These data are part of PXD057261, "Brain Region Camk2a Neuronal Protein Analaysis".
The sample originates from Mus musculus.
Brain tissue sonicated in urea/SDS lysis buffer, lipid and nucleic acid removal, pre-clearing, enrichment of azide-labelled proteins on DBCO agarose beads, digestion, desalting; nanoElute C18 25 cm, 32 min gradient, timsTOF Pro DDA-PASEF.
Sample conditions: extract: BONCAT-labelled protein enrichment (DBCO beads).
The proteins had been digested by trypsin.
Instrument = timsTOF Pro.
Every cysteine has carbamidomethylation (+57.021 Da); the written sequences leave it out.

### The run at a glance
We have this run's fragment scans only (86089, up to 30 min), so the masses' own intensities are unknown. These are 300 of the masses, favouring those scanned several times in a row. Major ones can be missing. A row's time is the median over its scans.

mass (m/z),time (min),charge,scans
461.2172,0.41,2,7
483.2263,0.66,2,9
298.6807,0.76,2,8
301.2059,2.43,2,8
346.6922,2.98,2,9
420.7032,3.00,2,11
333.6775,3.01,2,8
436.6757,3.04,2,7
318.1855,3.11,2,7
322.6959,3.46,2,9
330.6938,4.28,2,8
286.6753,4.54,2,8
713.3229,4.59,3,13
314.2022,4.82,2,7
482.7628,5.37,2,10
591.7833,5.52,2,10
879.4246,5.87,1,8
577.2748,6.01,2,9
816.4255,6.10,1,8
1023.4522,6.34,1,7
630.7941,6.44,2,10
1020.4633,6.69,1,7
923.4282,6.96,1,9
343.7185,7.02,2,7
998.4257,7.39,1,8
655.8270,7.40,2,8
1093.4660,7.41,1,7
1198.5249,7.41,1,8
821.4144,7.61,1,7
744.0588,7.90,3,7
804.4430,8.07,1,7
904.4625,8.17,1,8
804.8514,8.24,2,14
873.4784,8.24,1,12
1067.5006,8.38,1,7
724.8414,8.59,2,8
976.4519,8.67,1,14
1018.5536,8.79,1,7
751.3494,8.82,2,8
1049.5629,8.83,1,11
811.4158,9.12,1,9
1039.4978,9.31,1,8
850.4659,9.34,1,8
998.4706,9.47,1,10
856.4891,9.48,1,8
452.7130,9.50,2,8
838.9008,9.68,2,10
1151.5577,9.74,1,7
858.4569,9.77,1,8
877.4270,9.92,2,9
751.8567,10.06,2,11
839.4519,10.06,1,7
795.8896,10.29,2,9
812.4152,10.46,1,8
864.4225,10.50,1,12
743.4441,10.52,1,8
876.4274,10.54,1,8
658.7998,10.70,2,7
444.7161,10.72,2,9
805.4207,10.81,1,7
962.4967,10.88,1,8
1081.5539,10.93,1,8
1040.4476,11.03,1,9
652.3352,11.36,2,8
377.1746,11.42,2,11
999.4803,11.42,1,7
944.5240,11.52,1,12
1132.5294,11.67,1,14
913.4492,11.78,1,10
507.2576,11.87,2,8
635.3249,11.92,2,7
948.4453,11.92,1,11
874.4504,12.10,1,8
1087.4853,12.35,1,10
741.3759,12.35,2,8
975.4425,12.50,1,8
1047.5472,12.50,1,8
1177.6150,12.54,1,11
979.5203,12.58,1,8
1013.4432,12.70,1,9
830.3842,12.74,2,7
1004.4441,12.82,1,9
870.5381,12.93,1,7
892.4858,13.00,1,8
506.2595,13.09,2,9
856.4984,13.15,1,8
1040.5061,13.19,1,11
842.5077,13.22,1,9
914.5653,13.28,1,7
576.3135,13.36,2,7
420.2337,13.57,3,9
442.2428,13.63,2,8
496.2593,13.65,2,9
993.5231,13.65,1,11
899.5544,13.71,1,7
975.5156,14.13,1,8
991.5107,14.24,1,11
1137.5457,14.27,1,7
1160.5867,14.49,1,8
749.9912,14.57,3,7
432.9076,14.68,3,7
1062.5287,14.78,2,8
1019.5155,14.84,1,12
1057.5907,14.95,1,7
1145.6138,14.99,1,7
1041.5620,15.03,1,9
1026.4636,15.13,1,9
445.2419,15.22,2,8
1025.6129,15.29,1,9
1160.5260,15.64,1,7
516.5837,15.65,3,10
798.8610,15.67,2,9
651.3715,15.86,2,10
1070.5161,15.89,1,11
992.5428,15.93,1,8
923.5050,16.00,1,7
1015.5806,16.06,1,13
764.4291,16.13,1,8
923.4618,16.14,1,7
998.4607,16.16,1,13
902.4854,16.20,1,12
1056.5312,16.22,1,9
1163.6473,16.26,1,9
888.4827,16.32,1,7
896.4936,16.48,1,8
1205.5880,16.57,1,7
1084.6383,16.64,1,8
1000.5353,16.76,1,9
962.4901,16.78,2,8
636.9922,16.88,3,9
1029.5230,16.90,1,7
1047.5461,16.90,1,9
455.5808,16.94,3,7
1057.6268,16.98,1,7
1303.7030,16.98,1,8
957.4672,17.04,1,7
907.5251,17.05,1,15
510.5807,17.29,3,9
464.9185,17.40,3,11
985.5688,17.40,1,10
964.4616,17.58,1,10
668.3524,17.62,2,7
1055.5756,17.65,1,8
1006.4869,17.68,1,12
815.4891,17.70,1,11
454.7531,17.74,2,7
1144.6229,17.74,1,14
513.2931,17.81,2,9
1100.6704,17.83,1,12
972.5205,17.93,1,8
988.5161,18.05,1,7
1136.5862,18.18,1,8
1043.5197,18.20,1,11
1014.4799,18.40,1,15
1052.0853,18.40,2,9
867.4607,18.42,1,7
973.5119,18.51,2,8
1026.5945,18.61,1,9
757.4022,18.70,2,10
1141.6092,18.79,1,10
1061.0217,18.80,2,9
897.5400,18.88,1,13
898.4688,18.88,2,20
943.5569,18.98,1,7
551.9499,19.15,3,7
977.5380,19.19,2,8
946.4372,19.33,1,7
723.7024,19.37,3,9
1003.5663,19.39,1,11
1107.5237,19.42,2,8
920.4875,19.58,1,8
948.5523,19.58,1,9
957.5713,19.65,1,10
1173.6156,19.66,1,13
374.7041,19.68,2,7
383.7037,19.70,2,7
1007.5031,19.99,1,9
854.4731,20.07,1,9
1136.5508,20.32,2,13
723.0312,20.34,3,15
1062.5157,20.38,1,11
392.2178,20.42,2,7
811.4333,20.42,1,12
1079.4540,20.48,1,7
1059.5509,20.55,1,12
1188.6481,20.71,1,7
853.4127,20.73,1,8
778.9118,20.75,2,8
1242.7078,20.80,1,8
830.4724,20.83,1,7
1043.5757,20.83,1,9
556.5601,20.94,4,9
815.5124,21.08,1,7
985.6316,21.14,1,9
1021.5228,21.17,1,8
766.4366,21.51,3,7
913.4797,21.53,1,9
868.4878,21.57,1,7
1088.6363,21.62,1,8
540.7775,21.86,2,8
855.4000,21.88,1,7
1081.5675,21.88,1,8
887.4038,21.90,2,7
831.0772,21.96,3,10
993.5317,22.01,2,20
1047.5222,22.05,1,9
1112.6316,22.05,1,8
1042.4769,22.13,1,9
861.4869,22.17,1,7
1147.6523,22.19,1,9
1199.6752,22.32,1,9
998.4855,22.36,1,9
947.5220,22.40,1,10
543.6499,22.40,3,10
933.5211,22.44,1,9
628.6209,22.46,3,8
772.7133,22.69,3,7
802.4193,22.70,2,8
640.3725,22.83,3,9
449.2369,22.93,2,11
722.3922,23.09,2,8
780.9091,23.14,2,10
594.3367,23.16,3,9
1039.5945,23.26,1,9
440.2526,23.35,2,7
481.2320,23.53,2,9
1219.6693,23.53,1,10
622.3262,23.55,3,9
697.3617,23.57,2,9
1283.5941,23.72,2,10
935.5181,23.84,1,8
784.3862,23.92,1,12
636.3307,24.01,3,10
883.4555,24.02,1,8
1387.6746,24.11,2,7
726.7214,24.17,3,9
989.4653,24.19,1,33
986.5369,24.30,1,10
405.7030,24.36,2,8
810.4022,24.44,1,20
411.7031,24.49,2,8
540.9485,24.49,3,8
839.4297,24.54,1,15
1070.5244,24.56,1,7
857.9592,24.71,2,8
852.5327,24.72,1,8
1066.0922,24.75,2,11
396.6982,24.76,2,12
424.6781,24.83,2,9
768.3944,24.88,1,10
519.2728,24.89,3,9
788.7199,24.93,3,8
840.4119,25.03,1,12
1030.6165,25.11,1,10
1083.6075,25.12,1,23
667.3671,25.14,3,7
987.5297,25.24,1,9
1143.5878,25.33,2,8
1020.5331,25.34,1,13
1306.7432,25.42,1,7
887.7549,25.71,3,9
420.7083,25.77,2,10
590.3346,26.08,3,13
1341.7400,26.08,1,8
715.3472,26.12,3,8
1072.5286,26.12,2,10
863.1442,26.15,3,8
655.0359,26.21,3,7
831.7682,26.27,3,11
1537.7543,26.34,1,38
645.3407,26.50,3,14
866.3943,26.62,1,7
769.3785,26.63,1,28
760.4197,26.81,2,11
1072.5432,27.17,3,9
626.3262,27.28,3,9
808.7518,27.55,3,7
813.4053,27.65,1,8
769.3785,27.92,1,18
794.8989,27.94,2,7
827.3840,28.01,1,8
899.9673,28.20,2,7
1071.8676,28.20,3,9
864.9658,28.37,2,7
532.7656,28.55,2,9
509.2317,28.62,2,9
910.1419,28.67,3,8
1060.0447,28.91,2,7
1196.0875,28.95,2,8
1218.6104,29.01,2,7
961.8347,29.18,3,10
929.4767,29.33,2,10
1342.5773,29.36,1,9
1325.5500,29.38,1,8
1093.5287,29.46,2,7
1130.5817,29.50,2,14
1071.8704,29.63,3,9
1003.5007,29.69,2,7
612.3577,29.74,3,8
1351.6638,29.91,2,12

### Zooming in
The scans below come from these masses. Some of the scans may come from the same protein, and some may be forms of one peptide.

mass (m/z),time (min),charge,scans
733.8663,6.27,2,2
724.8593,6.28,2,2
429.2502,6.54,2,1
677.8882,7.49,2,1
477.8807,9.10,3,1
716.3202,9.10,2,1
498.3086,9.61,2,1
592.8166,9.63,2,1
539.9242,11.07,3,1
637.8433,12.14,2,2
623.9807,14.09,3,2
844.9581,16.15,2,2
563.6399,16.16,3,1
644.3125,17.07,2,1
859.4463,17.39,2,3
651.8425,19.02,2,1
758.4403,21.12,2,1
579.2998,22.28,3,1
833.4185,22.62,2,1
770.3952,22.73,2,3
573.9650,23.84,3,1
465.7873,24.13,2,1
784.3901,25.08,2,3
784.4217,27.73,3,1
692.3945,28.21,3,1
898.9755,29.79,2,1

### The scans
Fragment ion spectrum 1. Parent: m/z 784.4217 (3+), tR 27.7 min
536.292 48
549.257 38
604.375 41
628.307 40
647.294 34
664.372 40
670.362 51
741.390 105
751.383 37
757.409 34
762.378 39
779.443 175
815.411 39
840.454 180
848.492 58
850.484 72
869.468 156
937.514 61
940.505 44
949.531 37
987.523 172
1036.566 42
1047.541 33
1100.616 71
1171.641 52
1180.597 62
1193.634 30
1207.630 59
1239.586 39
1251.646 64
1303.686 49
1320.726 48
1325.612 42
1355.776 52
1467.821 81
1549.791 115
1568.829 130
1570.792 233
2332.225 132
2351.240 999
Putative IDs:
* ERNDLIVFLADQSAPYFKPK: 0.90
Ion assignments: 779.443 is y6 | 850.484 is y7 | 937.514 is y8 | 1180.597 is y10 | 1251.646 is y11 | 628.307 is b5 | 741.390 is b6 | 840.454 is b7 | 987.523 is b8 | 1100.616 is b9 | 1171.641 is b10 | 751.383 is b13^2 | 2351.240 is p

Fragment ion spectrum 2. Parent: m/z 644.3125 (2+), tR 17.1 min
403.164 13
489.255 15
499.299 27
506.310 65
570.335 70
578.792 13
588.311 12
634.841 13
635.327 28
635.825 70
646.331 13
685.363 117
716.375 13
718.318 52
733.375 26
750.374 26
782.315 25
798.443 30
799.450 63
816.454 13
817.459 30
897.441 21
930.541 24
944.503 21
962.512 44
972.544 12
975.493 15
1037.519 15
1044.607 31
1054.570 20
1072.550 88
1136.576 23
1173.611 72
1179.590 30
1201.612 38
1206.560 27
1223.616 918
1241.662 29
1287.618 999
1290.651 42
Putative IDs:
* SM(+15.99)RFEDFLAR: 0.90
Ion assignments: 506.310 is y4 | 750.374 is y6 | 897.441 is y7 | 782.315 is b6 | 718.318 is b6-CH4SO | 1287.618 is p

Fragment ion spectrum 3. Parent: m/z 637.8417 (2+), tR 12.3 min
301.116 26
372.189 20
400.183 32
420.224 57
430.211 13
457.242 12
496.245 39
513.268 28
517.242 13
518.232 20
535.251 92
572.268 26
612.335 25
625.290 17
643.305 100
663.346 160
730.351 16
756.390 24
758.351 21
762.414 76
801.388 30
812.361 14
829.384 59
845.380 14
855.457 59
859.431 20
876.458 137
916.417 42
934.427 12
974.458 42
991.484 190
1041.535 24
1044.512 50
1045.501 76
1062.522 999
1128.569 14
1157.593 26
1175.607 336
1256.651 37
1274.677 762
Putative IDs:
* VIADNVKDWSK: 0.99
Ion assignments: 420.224 is y3 | 535.251 is y4 | 663.346 is y5 | 762.414 is y6 | 876.458 is y7 | 991.484 is y8 | 496.245 is y8^2 | 1062.522 is y9 | 1175.607 is y10 | 513.268 is b5 | 612.335 is b6 | 855.457 is b8 | 1041.535 is b9 | 1128.569 is b10 | 517.242 is y4-H2O | 859.431 is y7-NH3 | 974.458 is y8-NH3 | 1044.512 is y9-H2O | 1045.501 is y9-NH3 | 1157.593 is y10-H2O | 1274.677 is p | 301.116 is internal ADN | 400.183 is internal ADNV | 430.211 is internal KDW | 457.242 is internal DNVK

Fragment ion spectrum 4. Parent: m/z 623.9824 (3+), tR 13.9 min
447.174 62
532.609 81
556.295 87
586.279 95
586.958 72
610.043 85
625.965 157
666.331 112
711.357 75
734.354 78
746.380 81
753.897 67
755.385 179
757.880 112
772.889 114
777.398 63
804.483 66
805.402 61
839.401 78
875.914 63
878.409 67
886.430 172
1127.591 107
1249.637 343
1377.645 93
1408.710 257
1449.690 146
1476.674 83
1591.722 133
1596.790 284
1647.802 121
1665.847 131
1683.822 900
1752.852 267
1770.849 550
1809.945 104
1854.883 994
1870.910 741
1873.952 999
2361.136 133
Putative IDs:
* VSSSTGEIFTTSNRIDR: 0.90
Ion assignments: 1408.710 is y12 | 755.385 is y13^2 | 1596.790 is y14 | 1683.822 is y15 | 1770.849 is y16 | 734.354 is b14^2 | 746.380 is y13-H2O^2 | 1752.852 is y16-H2O | 1449.690 is b14-H2O | 839.401 is b16-H2O^2

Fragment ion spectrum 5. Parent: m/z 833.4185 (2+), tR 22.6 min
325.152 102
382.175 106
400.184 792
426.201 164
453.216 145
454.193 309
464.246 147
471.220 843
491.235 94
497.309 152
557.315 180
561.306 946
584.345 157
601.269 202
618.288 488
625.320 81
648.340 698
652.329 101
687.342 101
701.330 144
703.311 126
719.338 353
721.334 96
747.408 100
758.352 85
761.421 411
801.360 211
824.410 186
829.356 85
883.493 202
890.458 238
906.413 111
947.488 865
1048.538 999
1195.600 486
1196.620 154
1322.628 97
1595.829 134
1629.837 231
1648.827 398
Putative IDs:
* (+27.99)-VTNGAFTGEISP(+15.99)GMIK: 0.45
* (+27.99)-VTNGAFTGEISPGM(+15.99)IK: 0.40
The site of the modification is ambiguous.
Ion assignments (top candidate): 561.306 is y5 | 648.340 is y6 | 761.421 is y7 | 890.458 is y8 | 947.488 is y9 | 1048.538 is y10 | 1195.600 is y11 | 400.184 is b4 | 471.220 is b5 | 618.288 is b6 | 719.338 is b7 | 625.320 is y12-NH3^2 | 325.152 is b3-H2O | 382.175 is b4-H2O | 453.216 is b5-H2O | 454.193 is b5-NH3 | 601.269 is b6-NH3 | 701.330 is b7-H2O | 758.352 is b8-H2O | 824.410 is p-H2O^2

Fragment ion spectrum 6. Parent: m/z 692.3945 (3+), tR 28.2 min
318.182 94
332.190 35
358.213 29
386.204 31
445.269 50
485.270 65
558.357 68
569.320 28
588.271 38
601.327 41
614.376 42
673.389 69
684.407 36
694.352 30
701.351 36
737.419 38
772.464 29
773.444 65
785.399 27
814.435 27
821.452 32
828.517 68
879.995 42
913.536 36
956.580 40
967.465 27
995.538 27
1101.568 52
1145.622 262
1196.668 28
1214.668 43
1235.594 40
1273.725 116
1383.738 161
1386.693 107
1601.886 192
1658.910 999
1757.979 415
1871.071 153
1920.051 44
Putative IDs:
* GFLVGGASLKPEFVDIINAK: 0.99
Ion assignments: 332.190 is y3 | 445.269 is y4 | 558.357 is y5 | 673.389 is y6 | 772.464 is y7 | 1145.622 is y10 | 1273.725 is y11 | 737.419 is y13^2 | 1601.886 is y15 | 1658.910 is y16 | 1757.979 is y17 | 1871.071 is y18 | 318.182 is b3 | 821.452 is y16-NH3^2 | 701.351 is internal PEFVDI

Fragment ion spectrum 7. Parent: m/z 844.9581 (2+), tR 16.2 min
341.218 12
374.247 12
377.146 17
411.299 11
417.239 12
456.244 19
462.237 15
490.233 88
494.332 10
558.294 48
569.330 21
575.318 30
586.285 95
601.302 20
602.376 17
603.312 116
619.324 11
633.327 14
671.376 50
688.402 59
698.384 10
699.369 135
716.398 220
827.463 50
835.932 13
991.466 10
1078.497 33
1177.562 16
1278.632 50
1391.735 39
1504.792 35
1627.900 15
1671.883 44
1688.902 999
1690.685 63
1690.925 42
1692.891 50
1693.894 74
Putative IDs:
* IALITVSDKDTDVNGK: 0.90
Ion assignments: 417.239 is y4 | 633.327 is y6 | 991.466 is y9 | 1078.497 is y10 | 1177.562 is y11 | 1278.632 is y12 | 1504.792 is y14 | 411.299 is b4 | 494.332 is b5-H2O | 1688.902 is p

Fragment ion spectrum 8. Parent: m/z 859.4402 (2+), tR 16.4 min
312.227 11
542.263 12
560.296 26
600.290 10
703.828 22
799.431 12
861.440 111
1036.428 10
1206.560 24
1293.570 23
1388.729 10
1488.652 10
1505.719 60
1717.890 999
Putative IDs:
* VIVLSGLCSNDCPRK: 0.90
Ion assignments: 560.296 is y4 | 1036.428 is y8 | 1293.570 is y11 | 703.828 is y12^2 | 1505.719 is y13 | 312.227 is b3

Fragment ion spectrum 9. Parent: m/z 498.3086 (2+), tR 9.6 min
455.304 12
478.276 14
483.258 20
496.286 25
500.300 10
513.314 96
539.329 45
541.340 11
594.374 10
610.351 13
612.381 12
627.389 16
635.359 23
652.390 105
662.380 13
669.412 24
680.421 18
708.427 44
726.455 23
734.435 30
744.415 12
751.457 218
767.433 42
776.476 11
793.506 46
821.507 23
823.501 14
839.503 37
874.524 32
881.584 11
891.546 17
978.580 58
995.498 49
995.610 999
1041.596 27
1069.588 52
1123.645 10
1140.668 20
Putative IDs:
* NIVRPQLR: 0.99
Ion assignments: 513.314 is y4 | 669.412 is y5 | 881.584 is y7 | 708.427 is b6 | 821.507 is b7 | 496.286 is y4-NH3 | 652.390 is y5-NH3 | 751.457 is y6-NH3

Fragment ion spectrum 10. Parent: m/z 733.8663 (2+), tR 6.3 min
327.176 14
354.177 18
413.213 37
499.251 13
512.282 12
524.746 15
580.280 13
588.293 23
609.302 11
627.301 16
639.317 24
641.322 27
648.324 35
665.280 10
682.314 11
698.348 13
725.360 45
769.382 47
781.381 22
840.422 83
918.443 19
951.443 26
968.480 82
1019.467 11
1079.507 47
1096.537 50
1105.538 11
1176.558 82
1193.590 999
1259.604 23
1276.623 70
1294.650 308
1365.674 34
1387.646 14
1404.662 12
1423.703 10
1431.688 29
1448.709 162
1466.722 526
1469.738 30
Putative IDs:
* TATPQQAQEVHEK: 0.99
Ion assignments: 413.213 is y3 | 512.282 is y4 | 641.322 is y5 | 769.382 is y6 | 840.422 is y7 | 968.480 is y8 | 1096.537 is y9 | 1193.590 is y10 | 1294.650 is y11 | 1365.674 is y12 | 499.251 is b5 | 698.348 is b7 | 951.443 is y8-NH3 | 1079.507 is y9-NH3 | 1176.558 is y10-NH3 | 588.293 is y10-H2O^2 | 1276.623 is y11-H2O | 609.302 is b6-H2O | 1466.722 is p | 354.177 is internal PQQ | 682.314 is internal PQQAQE

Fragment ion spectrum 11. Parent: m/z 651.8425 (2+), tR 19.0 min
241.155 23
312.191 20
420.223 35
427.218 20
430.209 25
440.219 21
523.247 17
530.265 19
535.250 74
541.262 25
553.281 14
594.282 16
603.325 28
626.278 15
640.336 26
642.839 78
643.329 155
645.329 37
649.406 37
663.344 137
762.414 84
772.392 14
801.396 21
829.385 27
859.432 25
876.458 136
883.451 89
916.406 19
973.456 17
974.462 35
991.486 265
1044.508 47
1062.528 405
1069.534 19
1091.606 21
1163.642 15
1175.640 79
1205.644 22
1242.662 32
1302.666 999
Against scan 3, this peptide measures about 28.00 Da heavier. Shared peaks include scan 3's y3, y4, y5, y6, y7, y8 and y9. Moved by the same mass: that scan's b5 to 541.262, b6 to 640.336, b8 to 883.451, b9 to 1069.534.
Putative IDs:
* (+27.99)-VIADNVKDWSK: 0.80
Ion assignments: 420.223 is y3 | 535.250 is y4 | 663.344 is y5 | 762.414 is y6 | 876.458 is y7 | 991.486 is y8 | 1062.528 is y9 | 241.155 is b2 | 312.191 is b3 | 427.218 is b4 | 541.262 is b5 | 640.336 is b6 | 883.451 is b8 | 1069.534 is b9 | 645.329 is y5-H2O | 859.432 is y7-NH3 | 974.462 is y8-NH3 | 1044.508 is y9-H2O | 523.247 is b5-H2O | 642.839 is p-H2O^2 | 643.329 is p-NH3^2 | 1302.666 is p | 430.209 is internal KDW

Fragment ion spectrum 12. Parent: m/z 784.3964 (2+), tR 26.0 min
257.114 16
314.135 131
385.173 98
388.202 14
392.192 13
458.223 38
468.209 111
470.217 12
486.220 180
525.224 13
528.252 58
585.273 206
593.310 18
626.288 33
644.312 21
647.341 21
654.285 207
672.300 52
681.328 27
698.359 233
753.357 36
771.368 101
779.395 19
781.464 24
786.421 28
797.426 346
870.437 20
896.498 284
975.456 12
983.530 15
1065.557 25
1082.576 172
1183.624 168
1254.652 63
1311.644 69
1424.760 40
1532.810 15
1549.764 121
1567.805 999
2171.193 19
Putative IDs:
* (+27.99)-DLGATWVVLGHSER: 0.90
Ion assignments: 528.252 is y4 | 585.273 is y5 | 698.359 is y6 | 797.426 is y7 | 896.498 is y8 | 1082.576 is y9 | 1183.624 is y10 | 1254.652 is y11 | 1424.760 is y13 | 257.114 is b2 | 314.135 is b3 | 385.173 is b4 | 486.220 is b5 | 672.300 is b6 | 771.368 is b7 | 870.437 is b8 | 983.530 is b9 | 681.328 is y6-NH3 | 1065.557 is y9-NH3 | 647.341 is y12-H2O^2 | 468.209 is b5-H2O | 654.285 is b6-H2O | 753.357 is b7-H2O | 458.223 is a5

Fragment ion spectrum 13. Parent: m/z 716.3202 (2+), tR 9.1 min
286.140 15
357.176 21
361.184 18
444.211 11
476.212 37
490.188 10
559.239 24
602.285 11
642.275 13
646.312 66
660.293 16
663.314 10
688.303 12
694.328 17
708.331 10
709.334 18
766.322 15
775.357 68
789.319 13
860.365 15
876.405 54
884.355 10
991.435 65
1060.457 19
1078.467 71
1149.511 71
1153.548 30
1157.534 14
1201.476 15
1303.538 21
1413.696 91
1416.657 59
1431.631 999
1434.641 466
Putative IDs:
* YDRICEEAYGR: 0.60
Ion assignments: 884.355 is y7 | 1153.548 is y9 | 1431.631 is p

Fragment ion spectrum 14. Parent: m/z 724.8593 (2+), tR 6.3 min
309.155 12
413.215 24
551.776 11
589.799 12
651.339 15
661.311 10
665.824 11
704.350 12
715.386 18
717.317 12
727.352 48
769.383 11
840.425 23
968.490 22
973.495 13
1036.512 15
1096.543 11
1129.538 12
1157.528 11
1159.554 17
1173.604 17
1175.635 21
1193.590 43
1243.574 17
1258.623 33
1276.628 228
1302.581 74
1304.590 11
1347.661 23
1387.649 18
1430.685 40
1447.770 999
Compared with scan 10, the neutral mass is about 18.01 Da lighter. The peaks in common include that scan's y3, y6, y7, y8, y9 and y10. Shifted by that mass: that scan's y11 to 1276.628, y12 to 1347.661.
Putative IDs:
* TAT(-18.01)PQQAQEVHEK: 0.90
Ion assignments: 413.215 is y3 | 769.383 is y6 | 840.425 is y7 | 968.490 is y8 | 1096.543 is y9 | 1193.590 is y10 | 1276.628 is y11 | 1347.661 is y12 | 1036.512 is b10 | 1258.623 is y11-H2O | 665.824 is y12-NH3^2 | 309.155 is internal T(-18.01)PQ

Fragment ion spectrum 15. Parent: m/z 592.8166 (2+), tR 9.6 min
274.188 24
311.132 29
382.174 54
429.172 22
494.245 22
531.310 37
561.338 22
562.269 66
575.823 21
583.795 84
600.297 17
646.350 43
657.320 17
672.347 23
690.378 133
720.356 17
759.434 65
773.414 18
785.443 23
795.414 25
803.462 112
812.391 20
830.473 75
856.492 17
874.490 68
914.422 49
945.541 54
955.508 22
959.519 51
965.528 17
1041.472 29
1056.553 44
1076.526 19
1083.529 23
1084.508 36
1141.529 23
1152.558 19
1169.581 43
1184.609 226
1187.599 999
Putative IDs:
* (-17.03)-QQAALENATKK: 0.99
Ion assignments: 561.338 is y5 | 690.378 is y6 | 803.462 is y7 | 874.490 is y8 | 945.541 is y9 | 311.132 is b3 | 382.174 is b4 | 785.443 is y7-H2O | 856.492 is y8-H2O | 1056.553 is y10-NH3

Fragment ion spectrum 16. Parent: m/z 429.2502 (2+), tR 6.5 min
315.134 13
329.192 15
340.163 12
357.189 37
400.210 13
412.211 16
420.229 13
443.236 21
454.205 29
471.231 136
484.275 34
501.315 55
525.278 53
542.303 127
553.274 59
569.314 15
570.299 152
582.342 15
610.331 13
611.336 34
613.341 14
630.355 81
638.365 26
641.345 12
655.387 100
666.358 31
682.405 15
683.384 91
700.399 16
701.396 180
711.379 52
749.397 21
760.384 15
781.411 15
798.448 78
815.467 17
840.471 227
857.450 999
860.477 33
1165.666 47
Putative IDs:
* RAENVLR: 0.99
Ion assignments: 501.315 is y4 | 630.355 is y5 | 701.396 is y6 | 357.189 is b3 | 471.231 is b4 | 570.299 is b5 | 683.384 is b6 | 340.163 is b3-NH3 | 454.205 is b4-NH3 | 553.274 is b5-NH3 | 666.358 is b6-NH3 | 329.192 is a3 | 443.236 is a4 | 542.303 is a5 | 655.387 is a6

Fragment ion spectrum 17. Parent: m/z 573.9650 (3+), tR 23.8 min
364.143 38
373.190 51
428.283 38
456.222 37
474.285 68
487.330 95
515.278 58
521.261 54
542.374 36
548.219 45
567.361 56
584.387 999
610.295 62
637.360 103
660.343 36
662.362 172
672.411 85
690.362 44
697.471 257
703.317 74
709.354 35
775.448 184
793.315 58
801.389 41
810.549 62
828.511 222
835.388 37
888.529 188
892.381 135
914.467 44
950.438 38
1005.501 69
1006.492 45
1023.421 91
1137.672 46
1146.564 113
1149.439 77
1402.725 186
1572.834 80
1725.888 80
Putative IDs: none found

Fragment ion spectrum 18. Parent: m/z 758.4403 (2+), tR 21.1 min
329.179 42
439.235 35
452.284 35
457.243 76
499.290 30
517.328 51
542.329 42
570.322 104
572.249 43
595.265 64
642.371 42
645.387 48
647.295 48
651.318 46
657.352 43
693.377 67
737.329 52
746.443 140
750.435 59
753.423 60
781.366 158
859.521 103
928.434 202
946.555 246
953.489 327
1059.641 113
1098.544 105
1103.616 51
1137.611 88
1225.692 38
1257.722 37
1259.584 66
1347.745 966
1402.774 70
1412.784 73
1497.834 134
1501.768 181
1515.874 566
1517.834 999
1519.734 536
Putative IDs:
* LAGSQLSITQVASIK: 0.99
Ion assignments: 517.328 is y5 | 645.387 is y6 | 746.443 is y7 | 859.521 is y8 | 946.555 is y9 | 1059.641 is y10 | 1402.774 is y14 | 329.179 is b4 | 457.243 is b5 | 570.322 is b6 | 657.352 is b7 | 1257.722 is y12-NH3 | 693.377 is y14-NH3^2 | 439.235 is b5-H2O | 753.423 is b8-NH3 | 542.329 is a6 | 1515.874 is p

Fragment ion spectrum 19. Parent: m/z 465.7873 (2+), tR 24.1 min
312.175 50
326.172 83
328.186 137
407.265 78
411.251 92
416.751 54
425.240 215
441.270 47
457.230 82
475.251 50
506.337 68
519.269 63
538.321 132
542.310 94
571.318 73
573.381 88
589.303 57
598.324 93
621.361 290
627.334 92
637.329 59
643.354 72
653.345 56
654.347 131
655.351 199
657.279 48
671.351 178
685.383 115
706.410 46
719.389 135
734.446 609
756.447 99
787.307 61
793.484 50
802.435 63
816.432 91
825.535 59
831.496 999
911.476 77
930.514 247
Putative IDs:
* VPLDVIFK: 0.99
Ion assignments: 407.265 is y3 | 506.337 is y4 | 621.361 is y5 | 734.446 is y6 | 831.496 is y7 | 425.240 is b4 | 326.172 is internal PLD | 328.186 is internal LDV | 441.270 is internal LDVI | 538.321 is internal PLDVI

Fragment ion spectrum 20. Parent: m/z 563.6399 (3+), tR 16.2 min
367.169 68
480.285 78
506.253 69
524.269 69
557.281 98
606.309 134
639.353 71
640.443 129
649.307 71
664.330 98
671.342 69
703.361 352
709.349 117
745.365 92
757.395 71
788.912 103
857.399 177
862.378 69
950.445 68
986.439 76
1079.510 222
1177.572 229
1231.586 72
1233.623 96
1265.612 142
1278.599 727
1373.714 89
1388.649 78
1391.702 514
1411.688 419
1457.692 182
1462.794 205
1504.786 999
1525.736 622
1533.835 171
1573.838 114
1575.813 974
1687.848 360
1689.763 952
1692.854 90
Putative IDs:
* IALITVSDKDTDVNGK: 0.90
Ion assignments: 1177.572 is y11 | 1391.702 is y13 | 1504.786 is y14 | 1575.813 is y15

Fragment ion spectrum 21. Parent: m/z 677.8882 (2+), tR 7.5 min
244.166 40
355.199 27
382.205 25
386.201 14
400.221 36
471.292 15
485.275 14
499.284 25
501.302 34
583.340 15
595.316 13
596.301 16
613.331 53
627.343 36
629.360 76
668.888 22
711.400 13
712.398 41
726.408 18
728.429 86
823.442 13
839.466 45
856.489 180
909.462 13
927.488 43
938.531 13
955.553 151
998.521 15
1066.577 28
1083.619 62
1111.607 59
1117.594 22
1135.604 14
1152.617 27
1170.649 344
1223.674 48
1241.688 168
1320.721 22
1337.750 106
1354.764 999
Putative IDs:
* LASQVQVQKEPK: 0.99
Ion assignments: 244.166 is y2 | 501.302 is y4 | 629.360 is y5 | 728.429 is y6 | 856.489 is y7 | 955.553 is y8 | 1083.619 is y9 | 1170.649 is y10 | 1241.688 is y11 | 400.221 is b4 | 499.284 is b5 | 627.343 is b6 | 726.408 is b7 | 1111.607 is b10 | 355.199 is y3-H2O | 711.400 is y6-NH3 | 839.466 is y7-NH3 | 938.531 is y8-NH3 | 1066.577 is y9-NH3 | 1152.617 is y10-H2O | 1223.674 is y11-H2O | 382.205 is b4-H2O | 471.292 is a5 | 668.888 is p-H2O^2 | 1354.764 is p | 386.201 is internal QKE

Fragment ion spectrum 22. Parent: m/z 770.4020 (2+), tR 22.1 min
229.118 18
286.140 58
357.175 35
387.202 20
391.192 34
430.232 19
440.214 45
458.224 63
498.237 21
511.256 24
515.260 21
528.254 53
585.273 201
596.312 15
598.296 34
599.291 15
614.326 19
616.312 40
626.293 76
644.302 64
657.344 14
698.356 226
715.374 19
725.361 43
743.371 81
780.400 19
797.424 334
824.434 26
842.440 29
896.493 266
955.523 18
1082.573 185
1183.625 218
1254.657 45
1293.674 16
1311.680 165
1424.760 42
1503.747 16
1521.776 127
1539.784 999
Against scan 12, the neutral mass is about 27.99 Da lighter. Recurring here: scan 12's y5, y6, y7, y8, y9, y10, y11 and y13. Moved by the same mass: that scan's b2 to 229.118, b3 to 286.140, b4 to 357.175, b5 to 458.224, b6 to 644.302.
Putative IDs:
* DLGATWVVLGHSER: 0.99
Ion assignments: 391.192 is y3 | 528.254 is y4 | 585.273 is y5 | 698.356 is y6 | 797.424 is y7 | 896.493 is y8 | 1082.573 is y9 | 1183.625 is y10 | 1254.657 is y11 | 1311.680 is y12 | 1424.760 is y13 | 229.118 is b2 | 286.140 is b3 | 357.175 is b4 | 458.224 is b5 | 644.302 is b6 | 743.371 is b7 | 842.440 is b8 | 955.523 is b9 | 780.400 is y7-NH3 | 1293.674 is y12-H2O | 440.214 is b5-H2O | 626.293 is b6-H2O | 725.361 is b7-H2O | 824.434 is b8-H2O | 430.232 is a5 | 616.312 is a6 | 715.374 is a7 | 1539.784 is p | 387.202 is internal TWV

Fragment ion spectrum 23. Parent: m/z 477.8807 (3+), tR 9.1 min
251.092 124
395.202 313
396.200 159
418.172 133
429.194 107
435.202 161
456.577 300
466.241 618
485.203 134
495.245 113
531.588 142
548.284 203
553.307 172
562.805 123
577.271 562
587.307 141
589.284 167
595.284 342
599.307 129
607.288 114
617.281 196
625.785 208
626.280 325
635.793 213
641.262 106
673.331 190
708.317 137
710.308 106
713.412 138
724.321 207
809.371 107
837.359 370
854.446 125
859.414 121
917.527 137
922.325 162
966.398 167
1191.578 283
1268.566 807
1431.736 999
Putative IDs:
* YDRICEEAYGR: 0.99
Ion assignments: 395.202 is y3 | 466.241 is y4 | 595.284 is y5 | 724.321 is y6 | 577.271 is y9^2 | 1268.566 is y10 | 435.202 is b3 | 548.284 is b4 | 708.317 is b5 | 837.359 is b6 | 966.398 is b7 | 625.785 is y10-H2O^2 | 626.280 is y10-NH3^2 | 418.172 is b3-NH3

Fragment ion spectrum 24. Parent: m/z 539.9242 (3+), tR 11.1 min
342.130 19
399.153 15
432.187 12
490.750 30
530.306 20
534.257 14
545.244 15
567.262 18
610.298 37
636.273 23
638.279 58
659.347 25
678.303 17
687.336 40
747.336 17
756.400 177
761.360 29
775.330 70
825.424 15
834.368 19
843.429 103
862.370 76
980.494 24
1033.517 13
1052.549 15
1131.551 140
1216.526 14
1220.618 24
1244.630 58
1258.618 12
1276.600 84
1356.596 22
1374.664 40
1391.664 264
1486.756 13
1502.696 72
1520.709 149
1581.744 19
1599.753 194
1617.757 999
Putative IDs:
* PEDGPAAHSPEQVQR: 0.99
Ion assignments: 530.306 is y4 | 659.347 is y5 | 756.400 is y6 | 843.429 is y7 | 980.494 is y8 | 490.750 is y8^2 | 1391.664 is y13 | 1520.709 is y14 | 342.130 is b3 | 399.153 is b4 | 638.279 is b7 | 775.330 is b8 | 862.370 is b9 | 1216.526 is b12 | 825.424 is y7-H2O | 1033.517 is y9-H2O | 687.336 is y13-H2O^2 | 1502.696 is y14-H2O | 1617.757 is p

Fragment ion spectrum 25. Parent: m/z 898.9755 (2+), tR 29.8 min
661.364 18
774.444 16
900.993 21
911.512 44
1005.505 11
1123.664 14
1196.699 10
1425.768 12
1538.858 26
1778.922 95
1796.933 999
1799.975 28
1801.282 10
Putative IDs:
* EELACALVHILQSTGR: 0.90
Ion assignments: 661.364 is y6 | 774.444 is y7 | 911.512 is y8 | 1123.664 is y10 | 1425.768 is y13 | 1538.858 is y14 | 1796.933 is p

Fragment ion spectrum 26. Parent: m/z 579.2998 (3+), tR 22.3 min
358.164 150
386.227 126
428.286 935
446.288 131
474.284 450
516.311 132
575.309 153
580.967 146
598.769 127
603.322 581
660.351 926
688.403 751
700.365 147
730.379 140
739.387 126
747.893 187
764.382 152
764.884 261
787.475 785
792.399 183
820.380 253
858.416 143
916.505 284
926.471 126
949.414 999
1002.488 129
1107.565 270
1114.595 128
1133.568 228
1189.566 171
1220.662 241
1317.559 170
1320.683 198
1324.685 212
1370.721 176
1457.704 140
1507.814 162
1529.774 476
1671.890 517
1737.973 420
Putative IDs:
* RFGLEGCEVM(+15.99)IPALK: 0.99
Ion assignments: 428.286 is y4 | 688.403 is y6 | 787.475 is y7 | 916.505 is y8 | 1133.568 is y10 | 474.284 is b4 | 603.322 is b5 | 660.351 is b6 | 820.380 is b7 | 949.414 is b8 | 446.288 is a4

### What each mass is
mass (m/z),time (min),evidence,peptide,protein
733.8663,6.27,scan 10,TATPQQAQEVHEK,Tpi1
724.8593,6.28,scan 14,TAT(-18.01)PQQAQEVHEK,Tpi1
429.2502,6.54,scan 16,RAENVLR,Rasal2
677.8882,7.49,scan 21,LASQVQVQKEPK,Exosc10
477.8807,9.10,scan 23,YDRICEEAYGR,Ogdhl
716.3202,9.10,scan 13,YDRICEEAYGR (uncertain),"Ogdhl, if the peptide is right"
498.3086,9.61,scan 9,NIVRPQLR,Exosc10
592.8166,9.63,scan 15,(-17.03)-QQAALENATKK,Exosc10
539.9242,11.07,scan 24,PEDGPAAHSPEQVQR,Ogdhl
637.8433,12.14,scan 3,VIADNVKDWSK,Tpi1
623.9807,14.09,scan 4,VSSSTGEIFTTSNRIDR,Pcdh9
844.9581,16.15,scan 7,IALITVSDKDTDVNGK,Pcdh9
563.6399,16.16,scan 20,IALITVSDKDTDVNGK,Pcdh9
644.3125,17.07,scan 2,SM(+15.99)RFEDFLAR,Ogdhl
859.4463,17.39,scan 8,VIVLSGLCSNDCPRK,Itfg1
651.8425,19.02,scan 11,(+27.99)-VIADNVKDWSK (uncertain),"Tpi1, if the peptide is right"
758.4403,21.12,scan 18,LAGSQLSITQVASIK,Rasal2
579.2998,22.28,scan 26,RFGLEGCEVM(+15.99)IPALK,Ogdhl
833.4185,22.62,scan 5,(+27.99)-VTNGAFTGEISP(+15.99)GMIK (site uncertain),Tpi1
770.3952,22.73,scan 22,DLGATWVVLGHSER,Tpi1
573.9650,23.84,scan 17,no label,-
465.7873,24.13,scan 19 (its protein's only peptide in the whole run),VPLDVIFK,Lamp2 (rests on one peptide)
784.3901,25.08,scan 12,(+27.99)-DLGATWVVLGHSER,Tpi1
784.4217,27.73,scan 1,ERNDLIVFLADQSAPYFKPK,Itfg1
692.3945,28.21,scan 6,GFLVGGASLKPEFVDIINAK,Tpi1
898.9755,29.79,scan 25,EELACALVHILQSTGR,Rasal2

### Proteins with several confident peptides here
- Scans 1 and 8: 2 peptides of T-cell immunomodulatory protein (Itfg1, Q99KW9). These scans cover residues 68-87 and 440-454 of its 610 residues.
- Scans 2, 23, 24 and 26: 4 peptides of 2-oxoglutarate dehydrogenase-like, mitochondrial (Ogdhl, B2RXT3). These scans cover residues 248-257, 264-278, 549-559 and 872-886 of its 1010 residues. Scan 13 may belong here too.
- Scans 3, 5, 6, 10, 12, 14 and 22: 5 peptides of Triosephosphate isomerase (Tpi1, P17751). These scans cover residues 70-99, 150-160, 176-188 and 229-248 of its 249 residues. Scan 11 may belong here too.
- Scans 4, 7 and 20: 2 peptides of Protocadherin 9 (Pcdh9, F8VPK8). These scans cover residues 78-94 and 383-398 of its 1237 residues.
- Scans 9, 15 and 21: 3 peptides of Exosome complex component 10 (Exosc10, P56960). These scans cover residues 179-186, 726-737 and 771-781 of its 887 residues.
- Scans 16, 18 and 25: 3 peptides of RAS protein activator like 2 (Rasal2, E9PW37). These scans cover residues 313-319, 476-491 and 880-894 of its 1286 residues.